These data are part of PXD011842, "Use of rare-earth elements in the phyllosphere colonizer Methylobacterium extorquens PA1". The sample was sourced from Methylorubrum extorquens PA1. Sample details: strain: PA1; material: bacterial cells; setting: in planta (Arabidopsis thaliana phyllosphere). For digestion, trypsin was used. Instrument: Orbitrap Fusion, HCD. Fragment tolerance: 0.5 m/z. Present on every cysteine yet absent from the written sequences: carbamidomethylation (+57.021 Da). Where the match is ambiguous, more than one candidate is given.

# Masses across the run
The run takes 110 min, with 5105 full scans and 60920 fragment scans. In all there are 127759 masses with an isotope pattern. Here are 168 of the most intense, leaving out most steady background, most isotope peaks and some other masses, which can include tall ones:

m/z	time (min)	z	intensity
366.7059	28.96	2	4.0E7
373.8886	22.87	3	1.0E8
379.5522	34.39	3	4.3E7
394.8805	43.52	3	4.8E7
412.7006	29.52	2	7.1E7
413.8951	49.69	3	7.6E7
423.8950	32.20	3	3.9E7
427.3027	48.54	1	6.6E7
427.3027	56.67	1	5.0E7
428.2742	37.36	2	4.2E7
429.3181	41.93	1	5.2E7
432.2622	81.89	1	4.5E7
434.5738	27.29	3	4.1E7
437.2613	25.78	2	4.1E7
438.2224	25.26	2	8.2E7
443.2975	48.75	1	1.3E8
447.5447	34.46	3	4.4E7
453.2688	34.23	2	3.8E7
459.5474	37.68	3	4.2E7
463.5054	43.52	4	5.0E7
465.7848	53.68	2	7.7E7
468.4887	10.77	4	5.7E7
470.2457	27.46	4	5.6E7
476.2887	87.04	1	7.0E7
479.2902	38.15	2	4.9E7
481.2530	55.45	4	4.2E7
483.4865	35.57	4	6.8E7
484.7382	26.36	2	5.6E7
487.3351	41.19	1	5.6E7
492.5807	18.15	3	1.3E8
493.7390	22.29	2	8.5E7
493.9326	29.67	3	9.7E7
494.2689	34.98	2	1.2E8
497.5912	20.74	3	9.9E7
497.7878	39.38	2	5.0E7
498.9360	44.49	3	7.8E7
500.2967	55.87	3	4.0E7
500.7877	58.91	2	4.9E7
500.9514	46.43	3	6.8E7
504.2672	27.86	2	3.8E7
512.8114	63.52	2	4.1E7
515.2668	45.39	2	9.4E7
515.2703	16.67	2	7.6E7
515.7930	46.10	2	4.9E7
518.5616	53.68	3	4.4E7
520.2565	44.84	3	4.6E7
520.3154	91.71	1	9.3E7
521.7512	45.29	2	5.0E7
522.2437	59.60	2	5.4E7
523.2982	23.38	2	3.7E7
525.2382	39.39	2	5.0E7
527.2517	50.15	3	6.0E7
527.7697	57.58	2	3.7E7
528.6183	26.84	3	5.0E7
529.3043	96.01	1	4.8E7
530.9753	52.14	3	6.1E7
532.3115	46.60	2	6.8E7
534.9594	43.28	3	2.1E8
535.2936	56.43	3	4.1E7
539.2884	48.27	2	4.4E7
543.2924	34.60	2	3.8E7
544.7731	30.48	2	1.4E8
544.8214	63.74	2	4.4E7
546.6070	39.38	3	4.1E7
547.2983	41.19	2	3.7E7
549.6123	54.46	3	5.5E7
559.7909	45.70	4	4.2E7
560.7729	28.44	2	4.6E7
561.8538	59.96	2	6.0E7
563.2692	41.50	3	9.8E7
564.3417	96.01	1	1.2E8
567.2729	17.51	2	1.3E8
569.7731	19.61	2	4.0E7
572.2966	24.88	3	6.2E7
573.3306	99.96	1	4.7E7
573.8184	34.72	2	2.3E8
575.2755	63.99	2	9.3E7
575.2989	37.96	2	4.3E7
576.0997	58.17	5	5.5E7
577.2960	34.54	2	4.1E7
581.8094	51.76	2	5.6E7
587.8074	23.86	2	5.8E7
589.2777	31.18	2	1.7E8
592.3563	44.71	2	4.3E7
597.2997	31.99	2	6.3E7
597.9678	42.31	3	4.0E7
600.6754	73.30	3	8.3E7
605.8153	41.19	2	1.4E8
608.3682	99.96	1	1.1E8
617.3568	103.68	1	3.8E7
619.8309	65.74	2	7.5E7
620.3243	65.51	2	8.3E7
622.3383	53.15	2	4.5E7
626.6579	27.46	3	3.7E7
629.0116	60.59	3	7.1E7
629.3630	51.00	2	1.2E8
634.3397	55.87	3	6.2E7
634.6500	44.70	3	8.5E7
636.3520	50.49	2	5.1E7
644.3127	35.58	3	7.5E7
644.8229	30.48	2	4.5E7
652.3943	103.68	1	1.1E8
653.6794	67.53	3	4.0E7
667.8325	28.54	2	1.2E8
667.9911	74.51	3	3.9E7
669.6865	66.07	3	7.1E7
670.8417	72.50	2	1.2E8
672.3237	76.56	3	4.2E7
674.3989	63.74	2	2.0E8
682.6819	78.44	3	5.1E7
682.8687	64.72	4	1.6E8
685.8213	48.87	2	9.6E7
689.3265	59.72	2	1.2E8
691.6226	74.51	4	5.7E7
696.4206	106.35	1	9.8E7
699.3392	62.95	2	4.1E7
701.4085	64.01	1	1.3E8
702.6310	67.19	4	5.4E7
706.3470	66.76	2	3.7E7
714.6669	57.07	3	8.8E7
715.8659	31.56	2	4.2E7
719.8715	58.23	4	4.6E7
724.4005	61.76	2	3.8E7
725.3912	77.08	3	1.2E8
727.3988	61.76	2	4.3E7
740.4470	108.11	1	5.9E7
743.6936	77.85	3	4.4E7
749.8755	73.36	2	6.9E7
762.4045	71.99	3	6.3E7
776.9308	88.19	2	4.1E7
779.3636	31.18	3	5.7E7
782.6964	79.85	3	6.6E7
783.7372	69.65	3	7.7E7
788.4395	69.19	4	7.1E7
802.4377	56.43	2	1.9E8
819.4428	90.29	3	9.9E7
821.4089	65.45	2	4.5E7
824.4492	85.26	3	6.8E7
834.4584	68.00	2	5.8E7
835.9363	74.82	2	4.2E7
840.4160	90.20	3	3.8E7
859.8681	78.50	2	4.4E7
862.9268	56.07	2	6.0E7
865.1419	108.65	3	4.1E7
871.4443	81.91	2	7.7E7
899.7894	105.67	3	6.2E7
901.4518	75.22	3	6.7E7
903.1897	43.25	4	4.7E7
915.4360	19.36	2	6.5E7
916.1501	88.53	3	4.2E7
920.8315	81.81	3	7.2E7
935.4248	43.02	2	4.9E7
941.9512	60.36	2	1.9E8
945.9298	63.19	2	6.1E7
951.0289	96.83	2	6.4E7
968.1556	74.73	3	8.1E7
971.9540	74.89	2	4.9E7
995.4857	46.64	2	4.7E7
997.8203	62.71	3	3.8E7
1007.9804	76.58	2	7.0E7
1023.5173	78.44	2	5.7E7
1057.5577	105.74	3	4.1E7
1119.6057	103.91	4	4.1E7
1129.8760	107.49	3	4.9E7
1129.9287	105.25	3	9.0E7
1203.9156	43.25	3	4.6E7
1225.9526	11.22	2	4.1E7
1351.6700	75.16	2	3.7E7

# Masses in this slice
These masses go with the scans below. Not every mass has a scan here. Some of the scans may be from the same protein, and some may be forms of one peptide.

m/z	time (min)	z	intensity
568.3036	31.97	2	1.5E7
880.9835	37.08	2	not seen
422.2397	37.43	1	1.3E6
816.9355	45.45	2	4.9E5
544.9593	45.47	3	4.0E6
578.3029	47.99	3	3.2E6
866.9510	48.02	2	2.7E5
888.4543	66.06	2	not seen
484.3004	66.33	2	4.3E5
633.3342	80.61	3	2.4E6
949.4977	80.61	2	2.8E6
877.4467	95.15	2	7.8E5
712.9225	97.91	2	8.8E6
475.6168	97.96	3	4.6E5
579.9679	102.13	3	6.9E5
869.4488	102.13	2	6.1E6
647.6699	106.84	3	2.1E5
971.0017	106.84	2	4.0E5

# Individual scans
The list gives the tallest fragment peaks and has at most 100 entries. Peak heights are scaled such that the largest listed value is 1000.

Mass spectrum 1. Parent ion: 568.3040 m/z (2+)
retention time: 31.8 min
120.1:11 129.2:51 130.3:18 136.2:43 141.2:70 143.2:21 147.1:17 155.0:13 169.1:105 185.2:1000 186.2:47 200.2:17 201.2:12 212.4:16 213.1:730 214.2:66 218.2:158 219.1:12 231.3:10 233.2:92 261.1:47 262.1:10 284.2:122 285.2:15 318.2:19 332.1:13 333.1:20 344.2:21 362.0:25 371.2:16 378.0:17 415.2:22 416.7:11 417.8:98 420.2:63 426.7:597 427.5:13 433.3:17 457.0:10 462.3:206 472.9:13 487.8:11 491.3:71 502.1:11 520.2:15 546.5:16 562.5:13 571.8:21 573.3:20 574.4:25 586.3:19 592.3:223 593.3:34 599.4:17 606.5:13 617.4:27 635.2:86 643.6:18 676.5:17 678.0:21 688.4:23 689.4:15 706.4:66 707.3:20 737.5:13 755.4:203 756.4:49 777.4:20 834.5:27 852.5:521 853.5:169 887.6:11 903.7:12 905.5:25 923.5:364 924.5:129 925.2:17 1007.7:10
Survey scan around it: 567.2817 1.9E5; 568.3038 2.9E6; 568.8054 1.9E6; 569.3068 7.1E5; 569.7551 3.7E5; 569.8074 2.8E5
Peak labels:
218.2,y2
420.2,y4
491.3,y5
592.3,y6
755.4,y7
852.5,y8
426.7,y8(2+)
923.5,y9
462.3,y9(2+)
213.1,b2
284.2,b3
129.2,y1-H2O
574.4,y6-H2O
834.5,y8-H2O
417.8,y8-H2O(2+)
905.5,y9-H2O
185.2,a2
617.4,a6
688.4,a7
136.2,immonium Y
593.3,y6 M+1
756.4,y7 M+1
853.5,y8 M+1
924.5,y9 M+1
Sequences that fit:
1. VIAPYTASDAK [secure]

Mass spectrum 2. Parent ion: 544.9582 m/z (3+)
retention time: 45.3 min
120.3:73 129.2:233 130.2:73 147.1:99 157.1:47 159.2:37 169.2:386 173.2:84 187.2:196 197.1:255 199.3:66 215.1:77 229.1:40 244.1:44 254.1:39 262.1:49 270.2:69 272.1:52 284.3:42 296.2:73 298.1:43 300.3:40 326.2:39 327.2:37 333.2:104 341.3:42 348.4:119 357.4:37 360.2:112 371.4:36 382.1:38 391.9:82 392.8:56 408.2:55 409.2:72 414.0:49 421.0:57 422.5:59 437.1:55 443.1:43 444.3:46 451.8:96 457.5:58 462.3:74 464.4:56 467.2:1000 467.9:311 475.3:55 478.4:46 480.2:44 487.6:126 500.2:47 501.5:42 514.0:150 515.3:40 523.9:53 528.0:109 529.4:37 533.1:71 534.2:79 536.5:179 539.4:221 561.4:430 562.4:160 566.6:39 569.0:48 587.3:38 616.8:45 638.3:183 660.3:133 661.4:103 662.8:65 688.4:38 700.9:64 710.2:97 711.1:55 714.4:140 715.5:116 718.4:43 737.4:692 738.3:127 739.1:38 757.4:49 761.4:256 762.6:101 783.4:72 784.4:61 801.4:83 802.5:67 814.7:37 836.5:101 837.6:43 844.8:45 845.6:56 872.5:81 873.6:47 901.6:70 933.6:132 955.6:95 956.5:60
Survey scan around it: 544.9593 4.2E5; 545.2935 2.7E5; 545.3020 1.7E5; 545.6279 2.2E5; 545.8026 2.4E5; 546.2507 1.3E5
Peak labels:
147.1,y1
333.2,y3
462.3,y4
561.4,y5
660.3,y6
761.4,y7
710.2,y13(2+)
215.1,b2
714.4,b6
801.4,b7
872.5,b8
487.6,b9(2+)
197.1,b2-H2O
528.0,b10-H2O(2+)
187.2,a2
562.4,y5 M+1
762.6,y7 M+1
873.6,b8 M+1
Sequences that fit:
1. TIRPMDSATVVESVK [secure]

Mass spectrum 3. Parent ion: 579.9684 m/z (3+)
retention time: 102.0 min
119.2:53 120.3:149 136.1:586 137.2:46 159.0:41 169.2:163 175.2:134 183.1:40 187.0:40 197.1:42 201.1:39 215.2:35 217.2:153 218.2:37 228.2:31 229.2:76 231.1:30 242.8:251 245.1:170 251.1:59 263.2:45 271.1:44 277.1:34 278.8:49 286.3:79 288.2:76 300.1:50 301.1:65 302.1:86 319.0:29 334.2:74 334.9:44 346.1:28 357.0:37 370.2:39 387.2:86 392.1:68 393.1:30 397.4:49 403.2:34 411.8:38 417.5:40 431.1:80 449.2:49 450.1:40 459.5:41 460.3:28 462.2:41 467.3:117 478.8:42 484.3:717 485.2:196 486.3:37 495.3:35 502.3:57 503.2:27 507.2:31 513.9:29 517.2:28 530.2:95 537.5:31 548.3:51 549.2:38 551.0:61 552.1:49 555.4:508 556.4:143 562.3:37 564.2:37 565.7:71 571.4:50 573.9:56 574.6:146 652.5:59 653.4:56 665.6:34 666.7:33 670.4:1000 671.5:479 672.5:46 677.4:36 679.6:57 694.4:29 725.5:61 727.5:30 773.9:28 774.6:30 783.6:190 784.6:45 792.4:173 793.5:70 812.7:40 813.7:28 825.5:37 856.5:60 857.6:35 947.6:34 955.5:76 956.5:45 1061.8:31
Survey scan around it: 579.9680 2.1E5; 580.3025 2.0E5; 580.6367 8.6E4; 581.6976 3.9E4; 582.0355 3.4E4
Peak labels:
175.2,y1
288.2,y2
387.2,y3
484.3,y4
242.8,y4(2+)
555.4,y5
670.4,y6
783.6,y7
245.1,b2
530.2,b5
677.4,b6
792.4,b7
955.5,b8
467.3,y4-NH3
217.2,a2
120.3,immonium F
136.1,immonium Y
485.2,y4 M+1
556.4,y5 M+1
671.5,y6 M+1
784.6,y7 M+1
793.5,b7 M+1
956.5,b8 M+1
Sequences that fit:
1. LMVDAFDYLDAPVLR [secure]

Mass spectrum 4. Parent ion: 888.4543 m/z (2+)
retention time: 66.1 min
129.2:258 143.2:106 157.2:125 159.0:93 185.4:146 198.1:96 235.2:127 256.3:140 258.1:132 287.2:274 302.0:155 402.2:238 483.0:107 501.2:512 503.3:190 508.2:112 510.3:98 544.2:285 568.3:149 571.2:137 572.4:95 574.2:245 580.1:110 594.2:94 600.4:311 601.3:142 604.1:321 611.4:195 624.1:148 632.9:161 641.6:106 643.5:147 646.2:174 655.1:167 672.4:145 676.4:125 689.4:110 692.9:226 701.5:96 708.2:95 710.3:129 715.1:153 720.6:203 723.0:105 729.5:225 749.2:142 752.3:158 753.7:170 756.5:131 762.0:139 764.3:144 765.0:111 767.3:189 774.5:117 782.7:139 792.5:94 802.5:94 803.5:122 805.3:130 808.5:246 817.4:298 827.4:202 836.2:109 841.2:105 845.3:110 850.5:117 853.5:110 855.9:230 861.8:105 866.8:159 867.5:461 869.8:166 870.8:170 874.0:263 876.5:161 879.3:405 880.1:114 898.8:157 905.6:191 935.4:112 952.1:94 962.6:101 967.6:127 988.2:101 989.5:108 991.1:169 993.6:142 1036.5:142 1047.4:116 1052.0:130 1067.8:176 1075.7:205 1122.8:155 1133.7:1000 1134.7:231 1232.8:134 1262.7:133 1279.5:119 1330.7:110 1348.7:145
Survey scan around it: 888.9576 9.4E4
Peak labels:
503.3,y4
574.2,y5
808.5,y7
905.6,y8
1036.5,y9
1133.7,y10
1232.8,y11
143.2,b1
544.2,b5
643.5,b6
129.2,y1-H2O
853.5,b8-H2O
879.3,p-H2O(2+)
1134.7,y10 M+1
Sequences that fit:
1. (+43.01)-VTGKDVPMPYAANLEK [probable]

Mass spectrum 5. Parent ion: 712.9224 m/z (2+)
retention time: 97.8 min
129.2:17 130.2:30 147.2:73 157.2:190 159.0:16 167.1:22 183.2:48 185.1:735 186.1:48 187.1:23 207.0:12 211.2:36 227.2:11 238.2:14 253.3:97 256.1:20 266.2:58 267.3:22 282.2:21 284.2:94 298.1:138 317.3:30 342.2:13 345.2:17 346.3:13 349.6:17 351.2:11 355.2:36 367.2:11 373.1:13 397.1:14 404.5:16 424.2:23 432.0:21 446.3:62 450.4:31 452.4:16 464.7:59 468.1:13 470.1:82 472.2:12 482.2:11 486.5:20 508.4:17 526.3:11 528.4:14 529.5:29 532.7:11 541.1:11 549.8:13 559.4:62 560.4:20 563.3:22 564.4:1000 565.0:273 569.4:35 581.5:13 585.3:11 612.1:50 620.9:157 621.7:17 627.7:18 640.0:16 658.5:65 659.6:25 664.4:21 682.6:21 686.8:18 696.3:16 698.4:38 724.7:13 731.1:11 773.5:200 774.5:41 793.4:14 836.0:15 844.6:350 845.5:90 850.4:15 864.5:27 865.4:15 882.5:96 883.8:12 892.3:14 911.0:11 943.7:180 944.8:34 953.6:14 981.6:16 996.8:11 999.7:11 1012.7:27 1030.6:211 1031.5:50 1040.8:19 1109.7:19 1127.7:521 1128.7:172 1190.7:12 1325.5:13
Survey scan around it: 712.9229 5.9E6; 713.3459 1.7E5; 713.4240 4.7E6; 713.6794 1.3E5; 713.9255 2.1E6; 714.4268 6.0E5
Peak labels:
147.2,y1
317.3,y3
446.3,y4
559.4,y5
658.5,y6
773.5,y7
844.6,y8
943.7,y9
1030.6,y10
1127.7,y11
564.4,y11(2+)
620.9,y12(2+)
185.1,b2
298.1,b3
130.2,y1-NH3
1012.7,y10-H2O
167.1,b2-H2O
563.3,b6-H2O
157.2,a2
560.4,y5 M+1
659.6,y6 M+1
774.5,y7 M+1
845.5,y8 M+1
944.8,y9 M+1
1031.5,y10 M+1
1128.7,y11 M+1
Sequences that fit:
1. LALPSVADVIEAVK [secure]

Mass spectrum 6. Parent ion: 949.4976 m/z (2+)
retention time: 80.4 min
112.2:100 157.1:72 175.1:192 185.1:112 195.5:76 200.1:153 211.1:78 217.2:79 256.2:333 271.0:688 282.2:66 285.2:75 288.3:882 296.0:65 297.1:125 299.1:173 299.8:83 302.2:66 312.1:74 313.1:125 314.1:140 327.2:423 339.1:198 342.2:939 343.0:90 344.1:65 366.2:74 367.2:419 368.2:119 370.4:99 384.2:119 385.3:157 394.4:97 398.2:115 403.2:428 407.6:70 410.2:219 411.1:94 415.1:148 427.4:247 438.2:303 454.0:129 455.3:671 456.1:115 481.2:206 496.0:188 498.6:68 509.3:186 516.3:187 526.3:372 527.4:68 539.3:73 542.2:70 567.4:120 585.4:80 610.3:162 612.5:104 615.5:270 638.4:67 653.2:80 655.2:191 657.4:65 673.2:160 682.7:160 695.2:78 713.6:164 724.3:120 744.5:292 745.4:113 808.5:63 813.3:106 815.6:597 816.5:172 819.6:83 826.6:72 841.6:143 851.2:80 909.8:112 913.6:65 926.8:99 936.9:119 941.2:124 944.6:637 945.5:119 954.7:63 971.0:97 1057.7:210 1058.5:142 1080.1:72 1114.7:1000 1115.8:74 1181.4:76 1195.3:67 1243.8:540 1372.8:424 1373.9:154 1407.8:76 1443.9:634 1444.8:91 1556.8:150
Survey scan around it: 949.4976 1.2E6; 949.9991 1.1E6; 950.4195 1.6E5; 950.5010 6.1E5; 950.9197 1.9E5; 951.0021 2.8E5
Peak labels:
175.1,y1
288.3,y2
403.2,y3
516.3,y4
615.5,y5
744.5,y6
815.6,y7
944.6,y8
1057.7,y9
1114.7,y10
1243.8,y11
1372.8,y12
1443.9,y13
1556.8,y14
271.0,b3
342.2,b4
455.3,b5
526.3,b6
655.2,b7
841.6,b9
954.7,b10
157.1,y1-H2O
385.3,y3-H2O
438.2,b5-NH3
509.3,b6-NH3
638.4,b7-NH3
314.1,a4
427.4,a5
456.1,b5 M+1
527.4,b6 M+1
745.4,y6 M+1
816.5,y7 M+1
945.5,y8 M+1
1058.5,y9 M+1
1115.8,y10 M+1
1373.9,y12 M+1
1444.8,y13 M+1
Sequences that fit:
1. AAQALAEEGIEAEVIDLR [secure]

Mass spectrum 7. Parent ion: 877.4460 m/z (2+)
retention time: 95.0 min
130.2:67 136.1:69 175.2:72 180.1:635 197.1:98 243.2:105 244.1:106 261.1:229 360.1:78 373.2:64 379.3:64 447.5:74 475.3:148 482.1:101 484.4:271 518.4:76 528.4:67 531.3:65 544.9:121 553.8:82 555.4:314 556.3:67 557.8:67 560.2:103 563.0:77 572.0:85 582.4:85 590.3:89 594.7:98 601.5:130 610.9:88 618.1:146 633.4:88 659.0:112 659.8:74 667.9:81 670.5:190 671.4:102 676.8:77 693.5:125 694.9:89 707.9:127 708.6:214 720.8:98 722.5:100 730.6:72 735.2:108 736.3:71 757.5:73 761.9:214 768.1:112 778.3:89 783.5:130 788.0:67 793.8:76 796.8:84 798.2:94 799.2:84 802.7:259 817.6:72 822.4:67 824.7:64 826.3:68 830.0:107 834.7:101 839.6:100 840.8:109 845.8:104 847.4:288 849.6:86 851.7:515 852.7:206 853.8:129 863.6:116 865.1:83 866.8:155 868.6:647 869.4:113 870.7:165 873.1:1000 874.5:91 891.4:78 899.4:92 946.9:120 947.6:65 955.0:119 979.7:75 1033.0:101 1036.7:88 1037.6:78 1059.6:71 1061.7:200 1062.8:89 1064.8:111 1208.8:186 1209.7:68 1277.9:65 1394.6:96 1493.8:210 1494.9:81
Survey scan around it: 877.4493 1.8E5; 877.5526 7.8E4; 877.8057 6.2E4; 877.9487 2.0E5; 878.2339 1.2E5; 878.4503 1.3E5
Compared with scan 3, this peptide measures about 15.99 Da heavier. The peaks in common include that scan's y1, y4, y5, y6 and y7. Shifted by that mass: scan 3's b2 to 261.1, b6 to 693.5.
Peak labels:
175.2,y1
484.4,y4
555.4,y5
670.5,y6
783.5,y7
1061.7,y9
531.3,y9(2+)
1208.8,y10
1394.6,y12
1493.8,y13
261.1,b2
475.3,b4
693.5,b6
243.2,b2-H2O
528.4,b5-H2O
518.4,a5
868.6,p-H2O(2+)
136.1,immonium Y
556.3,y5 M+1
671.4,y6 M+1
1062.8,y9 M+1
1209.7,y10 M+1
1494.9,y13 M+1
Sequences that fit:
1. LM(+15.99)VDAFDYLDAPVLR [secure]

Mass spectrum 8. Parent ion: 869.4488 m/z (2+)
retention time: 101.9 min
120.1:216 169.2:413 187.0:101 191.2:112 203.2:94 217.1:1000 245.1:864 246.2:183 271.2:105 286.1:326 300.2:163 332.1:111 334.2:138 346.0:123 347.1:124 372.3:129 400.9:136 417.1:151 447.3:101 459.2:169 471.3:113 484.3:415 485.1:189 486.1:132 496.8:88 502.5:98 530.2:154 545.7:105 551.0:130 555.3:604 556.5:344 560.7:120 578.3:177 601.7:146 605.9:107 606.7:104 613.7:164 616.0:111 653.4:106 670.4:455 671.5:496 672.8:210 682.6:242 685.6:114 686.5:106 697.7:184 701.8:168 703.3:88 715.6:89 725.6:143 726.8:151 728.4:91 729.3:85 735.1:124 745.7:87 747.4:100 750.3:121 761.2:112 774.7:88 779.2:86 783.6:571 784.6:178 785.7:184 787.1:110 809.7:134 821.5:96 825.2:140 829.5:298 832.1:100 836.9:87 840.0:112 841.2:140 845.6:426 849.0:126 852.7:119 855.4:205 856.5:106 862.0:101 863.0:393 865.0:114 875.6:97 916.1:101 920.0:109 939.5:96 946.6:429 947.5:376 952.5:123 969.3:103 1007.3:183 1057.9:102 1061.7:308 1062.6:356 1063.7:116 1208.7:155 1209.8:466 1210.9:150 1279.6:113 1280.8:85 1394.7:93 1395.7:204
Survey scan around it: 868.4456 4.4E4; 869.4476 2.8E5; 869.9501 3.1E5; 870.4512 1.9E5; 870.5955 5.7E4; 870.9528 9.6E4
The same neutral mass as scan 3, at another charge and at about the same time. The peaks in common include scan 3's b2, b5, y4, y5, y6 and y7.
Peak labels:
484.3,y4
555.3,y5
670.4,y6
783.6,y7
946.6,y8
1061.7,y9
1208.7,y10
1279.6,y11
1394.7,y12
245.1,b2
459.2,b4
530.2,b5
271.2,y2-NH3
653.4,y6-NH3
217.1,a2
120.1,immonium F
784.6,y7 M+1
Sequences that fit:
1. LMVDAFDYLDAPVLR [secure]

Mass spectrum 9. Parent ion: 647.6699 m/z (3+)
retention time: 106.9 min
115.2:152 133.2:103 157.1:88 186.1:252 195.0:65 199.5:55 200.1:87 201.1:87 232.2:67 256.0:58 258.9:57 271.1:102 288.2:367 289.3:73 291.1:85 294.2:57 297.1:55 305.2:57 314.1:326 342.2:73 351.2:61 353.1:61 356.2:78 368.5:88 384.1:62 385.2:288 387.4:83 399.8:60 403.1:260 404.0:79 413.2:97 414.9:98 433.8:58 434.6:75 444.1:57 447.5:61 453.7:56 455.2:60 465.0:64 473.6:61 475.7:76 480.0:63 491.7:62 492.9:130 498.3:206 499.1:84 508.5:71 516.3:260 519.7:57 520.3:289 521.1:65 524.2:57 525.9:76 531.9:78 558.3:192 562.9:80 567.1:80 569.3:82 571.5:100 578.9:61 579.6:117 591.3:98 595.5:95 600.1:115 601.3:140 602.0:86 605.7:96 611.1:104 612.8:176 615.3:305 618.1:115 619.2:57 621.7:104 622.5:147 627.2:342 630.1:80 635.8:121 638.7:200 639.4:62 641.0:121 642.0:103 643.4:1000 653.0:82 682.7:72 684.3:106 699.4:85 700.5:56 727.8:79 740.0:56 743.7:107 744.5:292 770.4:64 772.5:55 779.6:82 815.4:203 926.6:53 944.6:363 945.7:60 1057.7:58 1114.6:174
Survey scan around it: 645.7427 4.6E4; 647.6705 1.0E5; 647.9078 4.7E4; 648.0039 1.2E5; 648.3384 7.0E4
Compared with scan 6, the neutral mass is about 43.01 Da heavier. Recurring here: that scan's y3, y4, y5, y6, y7, y8, y9 and y10. Moved by the same mass: scan 6's b3 to 314.1, b4 to 385.2, b5 to 498.3, b6 to 569.3.
Peak labels:
288.2,y2
403.1,y3
516.3,y4
615.3,y5
744.5,y6
815.4,y7
944.6,y8
1057.7,y9
1114.6,y10
558.3,y10(2+)
622.5,y11(2+)
186.1,b2
314.1,b3
385.2,b4
498.3,b5
569.3,b6
926.6,y8-H2O
520.3,y9-H2O(2+)
297.1,b3-NH3
404.0,y3 M+1
499.1,b5 M+1
945.7,y8 M+1
Sequences that fit:
1. (+43.01)-AAQALAEEGIEAEVIDLR [probable]

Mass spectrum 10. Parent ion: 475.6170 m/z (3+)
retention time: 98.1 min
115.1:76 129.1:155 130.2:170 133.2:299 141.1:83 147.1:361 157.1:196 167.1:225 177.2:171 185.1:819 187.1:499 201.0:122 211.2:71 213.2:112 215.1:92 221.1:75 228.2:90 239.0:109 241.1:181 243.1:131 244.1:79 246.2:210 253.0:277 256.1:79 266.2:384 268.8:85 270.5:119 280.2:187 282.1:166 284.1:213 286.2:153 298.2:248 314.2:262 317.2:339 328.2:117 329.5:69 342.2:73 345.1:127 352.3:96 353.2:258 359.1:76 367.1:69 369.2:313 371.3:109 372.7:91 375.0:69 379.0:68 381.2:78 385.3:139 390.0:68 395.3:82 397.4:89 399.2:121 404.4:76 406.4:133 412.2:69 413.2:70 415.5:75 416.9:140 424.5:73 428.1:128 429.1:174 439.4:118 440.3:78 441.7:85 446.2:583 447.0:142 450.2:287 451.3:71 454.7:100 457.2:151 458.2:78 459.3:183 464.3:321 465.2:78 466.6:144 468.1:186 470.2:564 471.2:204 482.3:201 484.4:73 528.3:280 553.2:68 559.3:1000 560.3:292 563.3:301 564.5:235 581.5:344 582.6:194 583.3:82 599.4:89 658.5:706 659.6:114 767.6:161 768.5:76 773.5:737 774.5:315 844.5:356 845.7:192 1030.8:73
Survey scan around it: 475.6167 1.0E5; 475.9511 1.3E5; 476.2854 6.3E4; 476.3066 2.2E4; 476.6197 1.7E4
Same neutral mass as scan 5, in a different charge state and at about the same time. The peaks in common include that scan's b3, y1, y3, y4, y5, y6, y7 and y8.
Peak labels:
147.1,y1
246.2,y2
317.2,y3
446.2,y4
559.3,y5
658.5,y6
773.5,y7
844.5,y8
185.1,b2
298.2,b3
395.3,b4
482.3,b5
129.1,y1-H2O
228.2,y2-H2O
167.1,b2-H2O
464.3,b5-H2O
563.3,b6-H2O
157.1,a2
280.2,b3-H2O or y5(2+)
581.5,b6 or b12-H2O(2+)
447.0,y4 M+1
465.2,b5-H2O M+1
560.3,y5 M+1
659.6,y6 M+1
774.5,y7 M+1
845.7,y8 M+1
Sequences that fit:
1. LALPSVADVIEAVK [secure]

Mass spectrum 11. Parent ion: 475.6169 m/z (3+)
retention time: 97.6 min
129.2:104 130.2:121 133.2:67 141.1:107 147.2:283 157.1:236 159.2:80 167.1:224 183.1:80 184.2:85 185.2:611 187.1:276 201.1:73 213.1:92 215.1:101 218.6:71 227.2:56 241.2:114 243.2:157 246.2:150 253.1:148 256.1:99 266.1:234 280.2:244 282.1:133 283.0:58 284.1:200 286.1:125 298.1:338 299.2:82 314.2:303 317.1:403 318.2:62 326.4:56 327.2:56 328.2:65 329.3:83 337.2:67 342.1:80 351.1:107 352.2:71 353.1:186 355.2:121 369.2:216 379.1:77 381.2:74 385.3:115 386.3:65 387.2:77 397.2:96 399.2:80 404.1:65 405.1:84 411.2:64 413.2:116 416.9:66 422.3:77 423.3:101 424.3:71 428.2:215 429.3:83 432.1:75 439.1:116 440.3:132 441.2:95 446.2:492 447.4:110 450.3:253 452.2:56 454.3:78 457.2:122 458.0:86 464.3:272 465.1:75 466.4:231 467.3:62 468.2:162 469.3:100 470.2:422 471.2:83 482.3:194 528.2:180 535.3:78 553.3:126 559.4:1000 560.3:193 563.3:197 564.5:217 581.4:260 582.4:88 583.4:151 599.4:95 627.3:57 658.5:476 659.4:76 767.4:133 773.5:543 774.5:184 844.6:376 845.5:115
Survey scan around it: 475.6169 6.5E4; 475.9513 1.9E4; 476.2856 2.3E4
The same precursor as scan 10 and at about the same time. The peaks in common include scan 10's y1, y2, y3, y4, y5, y6, y7 and y8.
Peak labels:
147.2,y1
246.2,y2
317.1,y3
446.2,y4
559.4,y5
658.5,y6
773.5,y7
387.2,y7(2+)
844.6,y8
564.5,y11(2+)
185.2,b2
298.1,b3
482.3,b5
581.4,b6
767.4,b8
167.1,b2-H2O
563.3,b6-H2O
157.1,a2
280.2,b3-H2O or y5(2+)
447.4,y4 M+1
560.3,y5 M+1
582.4,b6 M+1
659.4,y6 M+1
774.5,y7 M+1
845.5,y8 M+1
Sequences that fit:
1. LALPSVADVIEAVK [secure]

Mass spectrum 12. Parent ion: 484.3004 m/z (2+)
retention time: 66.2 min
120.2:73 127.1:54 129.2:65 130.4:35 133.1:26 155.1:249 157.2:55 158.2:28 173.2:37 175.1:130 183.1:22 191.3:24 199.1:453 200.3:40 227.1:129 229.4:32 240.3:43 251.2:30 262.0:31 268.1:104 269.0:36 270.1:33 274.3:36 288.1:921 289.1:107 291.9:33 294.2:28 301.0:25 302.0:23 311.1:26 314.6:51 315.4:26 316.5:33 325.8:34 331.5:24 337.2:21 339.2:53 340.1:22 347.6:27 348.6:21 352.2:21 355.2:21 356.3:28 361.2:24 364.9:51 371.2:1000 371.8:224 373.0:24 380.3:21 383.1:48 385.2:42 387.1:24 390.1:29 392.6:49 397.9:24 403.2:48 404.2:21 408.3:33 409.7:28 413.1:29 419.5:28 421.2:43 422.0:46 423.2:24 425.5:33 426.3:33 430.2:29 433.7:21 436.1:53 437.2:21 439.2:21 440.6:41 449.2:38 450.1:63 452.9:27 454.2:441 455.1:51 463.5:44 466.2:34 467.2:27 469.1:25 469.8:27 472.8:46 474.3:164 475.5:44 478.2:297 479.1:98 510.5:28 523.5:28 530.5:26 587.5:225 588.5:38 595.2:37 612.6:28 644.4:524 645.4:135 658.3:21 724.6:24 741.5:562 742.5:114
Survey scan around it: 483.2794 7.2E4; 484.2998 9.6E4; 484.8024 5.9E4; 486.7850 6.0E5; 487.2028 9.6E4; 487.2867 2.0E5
Peak labels:
175.1,y1
288.1,y2
403.2,y3
474.3,y4
587.5,y5
644.4,y6
741.5,y7
371.2,y7(2+)
227.1,b2
385.2,y3-H2O
199.1,a2
588.5,y5 M+1
645.4,y6 M+1
742.5,y7 M+1
Sequences that fit:
1. LLPGLADLR [secure]

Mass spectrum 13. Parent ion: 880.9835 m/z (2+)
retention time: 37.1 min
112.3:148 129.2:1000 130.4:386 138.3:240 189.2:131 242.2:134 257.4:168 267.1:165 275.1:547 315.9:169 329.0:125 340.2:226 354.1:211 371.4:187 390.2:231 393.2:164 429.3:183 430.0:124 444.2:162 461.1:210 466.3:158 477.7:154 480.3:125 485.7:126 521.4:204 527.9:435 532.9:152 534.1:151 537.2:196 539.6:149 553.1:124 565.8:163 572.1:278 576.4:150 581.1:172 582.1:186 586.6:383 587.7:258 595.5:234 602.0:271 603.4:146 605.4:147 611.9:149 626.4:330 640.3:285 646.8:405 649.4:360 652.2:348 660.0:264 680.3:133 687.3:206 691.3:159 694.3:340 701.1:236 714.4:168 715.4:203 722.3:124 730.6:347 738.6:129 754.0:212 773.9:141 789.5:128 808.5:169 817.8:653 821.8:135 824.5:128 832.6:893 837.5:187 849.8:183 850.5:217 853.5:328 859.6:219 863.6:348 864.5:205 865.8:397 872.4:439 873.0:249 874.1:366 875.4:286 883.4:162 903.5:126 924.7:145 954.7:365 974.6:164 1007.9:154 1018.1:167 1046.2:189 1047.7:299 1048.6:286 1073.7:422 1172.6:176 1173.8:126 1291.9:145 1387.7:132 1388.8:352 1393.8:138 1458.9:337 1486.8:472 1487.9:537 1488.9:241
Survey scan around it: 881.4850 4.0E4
Relative to scan 2, this peptide measures about 128.10 Da heavier. Shared peaks include scan 2's b6. Moved by the same mass, divided by the ion's charge: that scan's y1 to 275.1 (y2 here), y13(2+) to 773.9 (y14(2+) here).
Peak labels:
275.1,y2
1047.7,y10
773.9,y14(2+)
371.4,b3
714.4,b6
586.6,b11(2+)
1387.7,b13
694.3,b13(2+)
1486.8,b14
444.2,y4-NH3
354.1,b3-NH3
582.1,y11(2+) or b5-NH3
1487.9,b14 M+1
Sequences that fit:
1. TIRPMDSATVVESVKK [secure]

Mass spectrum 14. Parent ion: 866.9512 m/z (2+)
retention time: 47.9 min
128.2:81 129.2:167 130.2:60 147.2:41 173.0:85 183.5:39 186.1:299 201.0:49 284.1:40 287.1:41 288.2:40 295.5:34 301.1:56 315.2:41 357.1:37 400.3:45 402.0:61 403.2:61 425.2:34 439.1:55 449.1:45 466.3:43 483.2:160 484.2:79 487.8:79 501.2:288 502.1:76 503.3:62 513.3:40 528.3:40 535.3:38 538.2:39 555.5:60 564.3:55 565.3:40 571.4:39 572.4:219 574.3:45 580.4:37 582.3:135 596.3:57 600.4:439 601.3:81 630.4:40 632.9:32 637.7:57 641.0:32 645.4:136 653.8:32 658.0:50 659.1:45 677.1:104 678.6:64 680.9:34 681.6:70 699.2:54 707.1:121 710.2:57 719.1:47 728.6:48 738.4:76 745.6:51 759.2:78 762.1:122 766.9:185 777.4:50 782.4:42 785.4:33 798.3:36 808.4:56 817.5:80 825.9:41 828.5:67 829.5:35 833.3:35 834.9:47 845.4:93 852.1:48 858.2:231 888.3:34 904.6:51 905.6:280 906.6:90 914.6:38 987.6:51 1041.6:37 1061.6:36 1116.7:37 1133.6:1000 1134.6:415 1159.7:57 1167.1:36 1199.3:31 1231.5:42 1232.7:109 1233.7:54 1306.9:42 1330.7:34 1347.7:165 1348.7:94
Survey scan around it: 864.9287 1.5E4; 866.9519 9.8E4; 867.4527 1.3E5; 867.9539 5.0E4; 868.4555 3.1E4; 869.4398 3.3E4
Against scan 4, this peptide measures about 43.01 Da lighter. The peaks in common include that scan's y4, y5, y7, y8, y10 and y11. Shifted by that mass: that scan's b5 to 501.2, b6 to 600.4.
Peak labels:
147.2,y1
503.3,y4
574.3,y5
645.4,y6
808.4,y7
905.6,y8
1133.6,y10
1232.7,y11
1347.7,y12
766.9,y14(2+)
817.5,y15(2+)
501.2,b5
600.4,b6
828.5,b8
1159.7,b11
129.2,y1-H2O
1330.7,y12-NH3
483.2,b5-H2O
582.3,b6-H2O
173.0,a2
572.4,a6
858.2,p-H2O(2+)
502.1,b5 M+1
601.3,b6 M+1
829.5,b8 M+1
906.6,y8 M+1
1134.6,y10 M+1
1233.7,y11 M+1
1348.7,y12 M+1
Sequences that fit:
1. VTGKDVPMPYAANLEK [secure]

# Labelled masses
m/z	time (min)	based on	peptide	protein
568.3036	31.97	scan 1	VIAPYTASDAK	pdhB
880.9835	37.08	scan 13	TIRPMDSATVVESVKK	pdhB
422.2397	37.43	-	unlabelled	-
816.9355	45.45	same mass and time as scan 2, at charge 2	TIRPMDSATVVESVK	pdhB
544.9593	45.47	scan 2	TIRPMDSATVVESVK	pdhB
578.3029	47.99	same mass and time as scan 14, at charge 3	VTGKDVPMPYAANLEK	pdhB
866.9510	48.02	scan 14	VTGKDVPMPYAANLEK	pdhB
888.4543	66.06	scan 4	(+43.01)-VTGKDVPMPYAANLEK	pdhB
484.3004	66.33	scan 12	LLPGLADLR	DUF112 domain-containing protein (B7KS21)
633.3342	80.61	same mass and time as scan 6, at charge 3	AAQALAEEGIEAEVIDLR	pdhB
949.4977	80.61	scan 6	AAQALAEEGIEAEVIDLR	pdhB
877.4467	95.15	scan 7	LM(+15.99)VDAFDYLDAPVLR	pdhB
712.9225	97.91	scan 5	LALPSVADVIEAVK	pdhB
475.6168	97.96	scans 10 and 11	LALPSVADVIEAVK	pdhB
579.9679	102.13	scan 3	LMVDAFDYLDAPVLR	pdhB
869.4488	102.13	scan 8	LMVDAFDYLDAPVLR	pdhB
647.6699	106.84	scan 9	(+43.01)-AAQALAEEGIEAEVIDLR	pdhB
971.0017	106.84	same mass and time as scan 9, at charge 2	(+43.01)-AAQALAEEGIEAEVIDLR	pdhB

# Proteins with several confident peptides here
- Scans 1, 2, 3, 4, 5, 6, 7, 8, 9, 10, 11, 13 and 14: 7 peptides of Pyruvate dehydrogenase E1 component subunit beta (pdhB, A0A2N9AQK6, Methylorubrum extorquens). These scans cover residues 301-311, 376-409 and 433-477 of its 482 residues.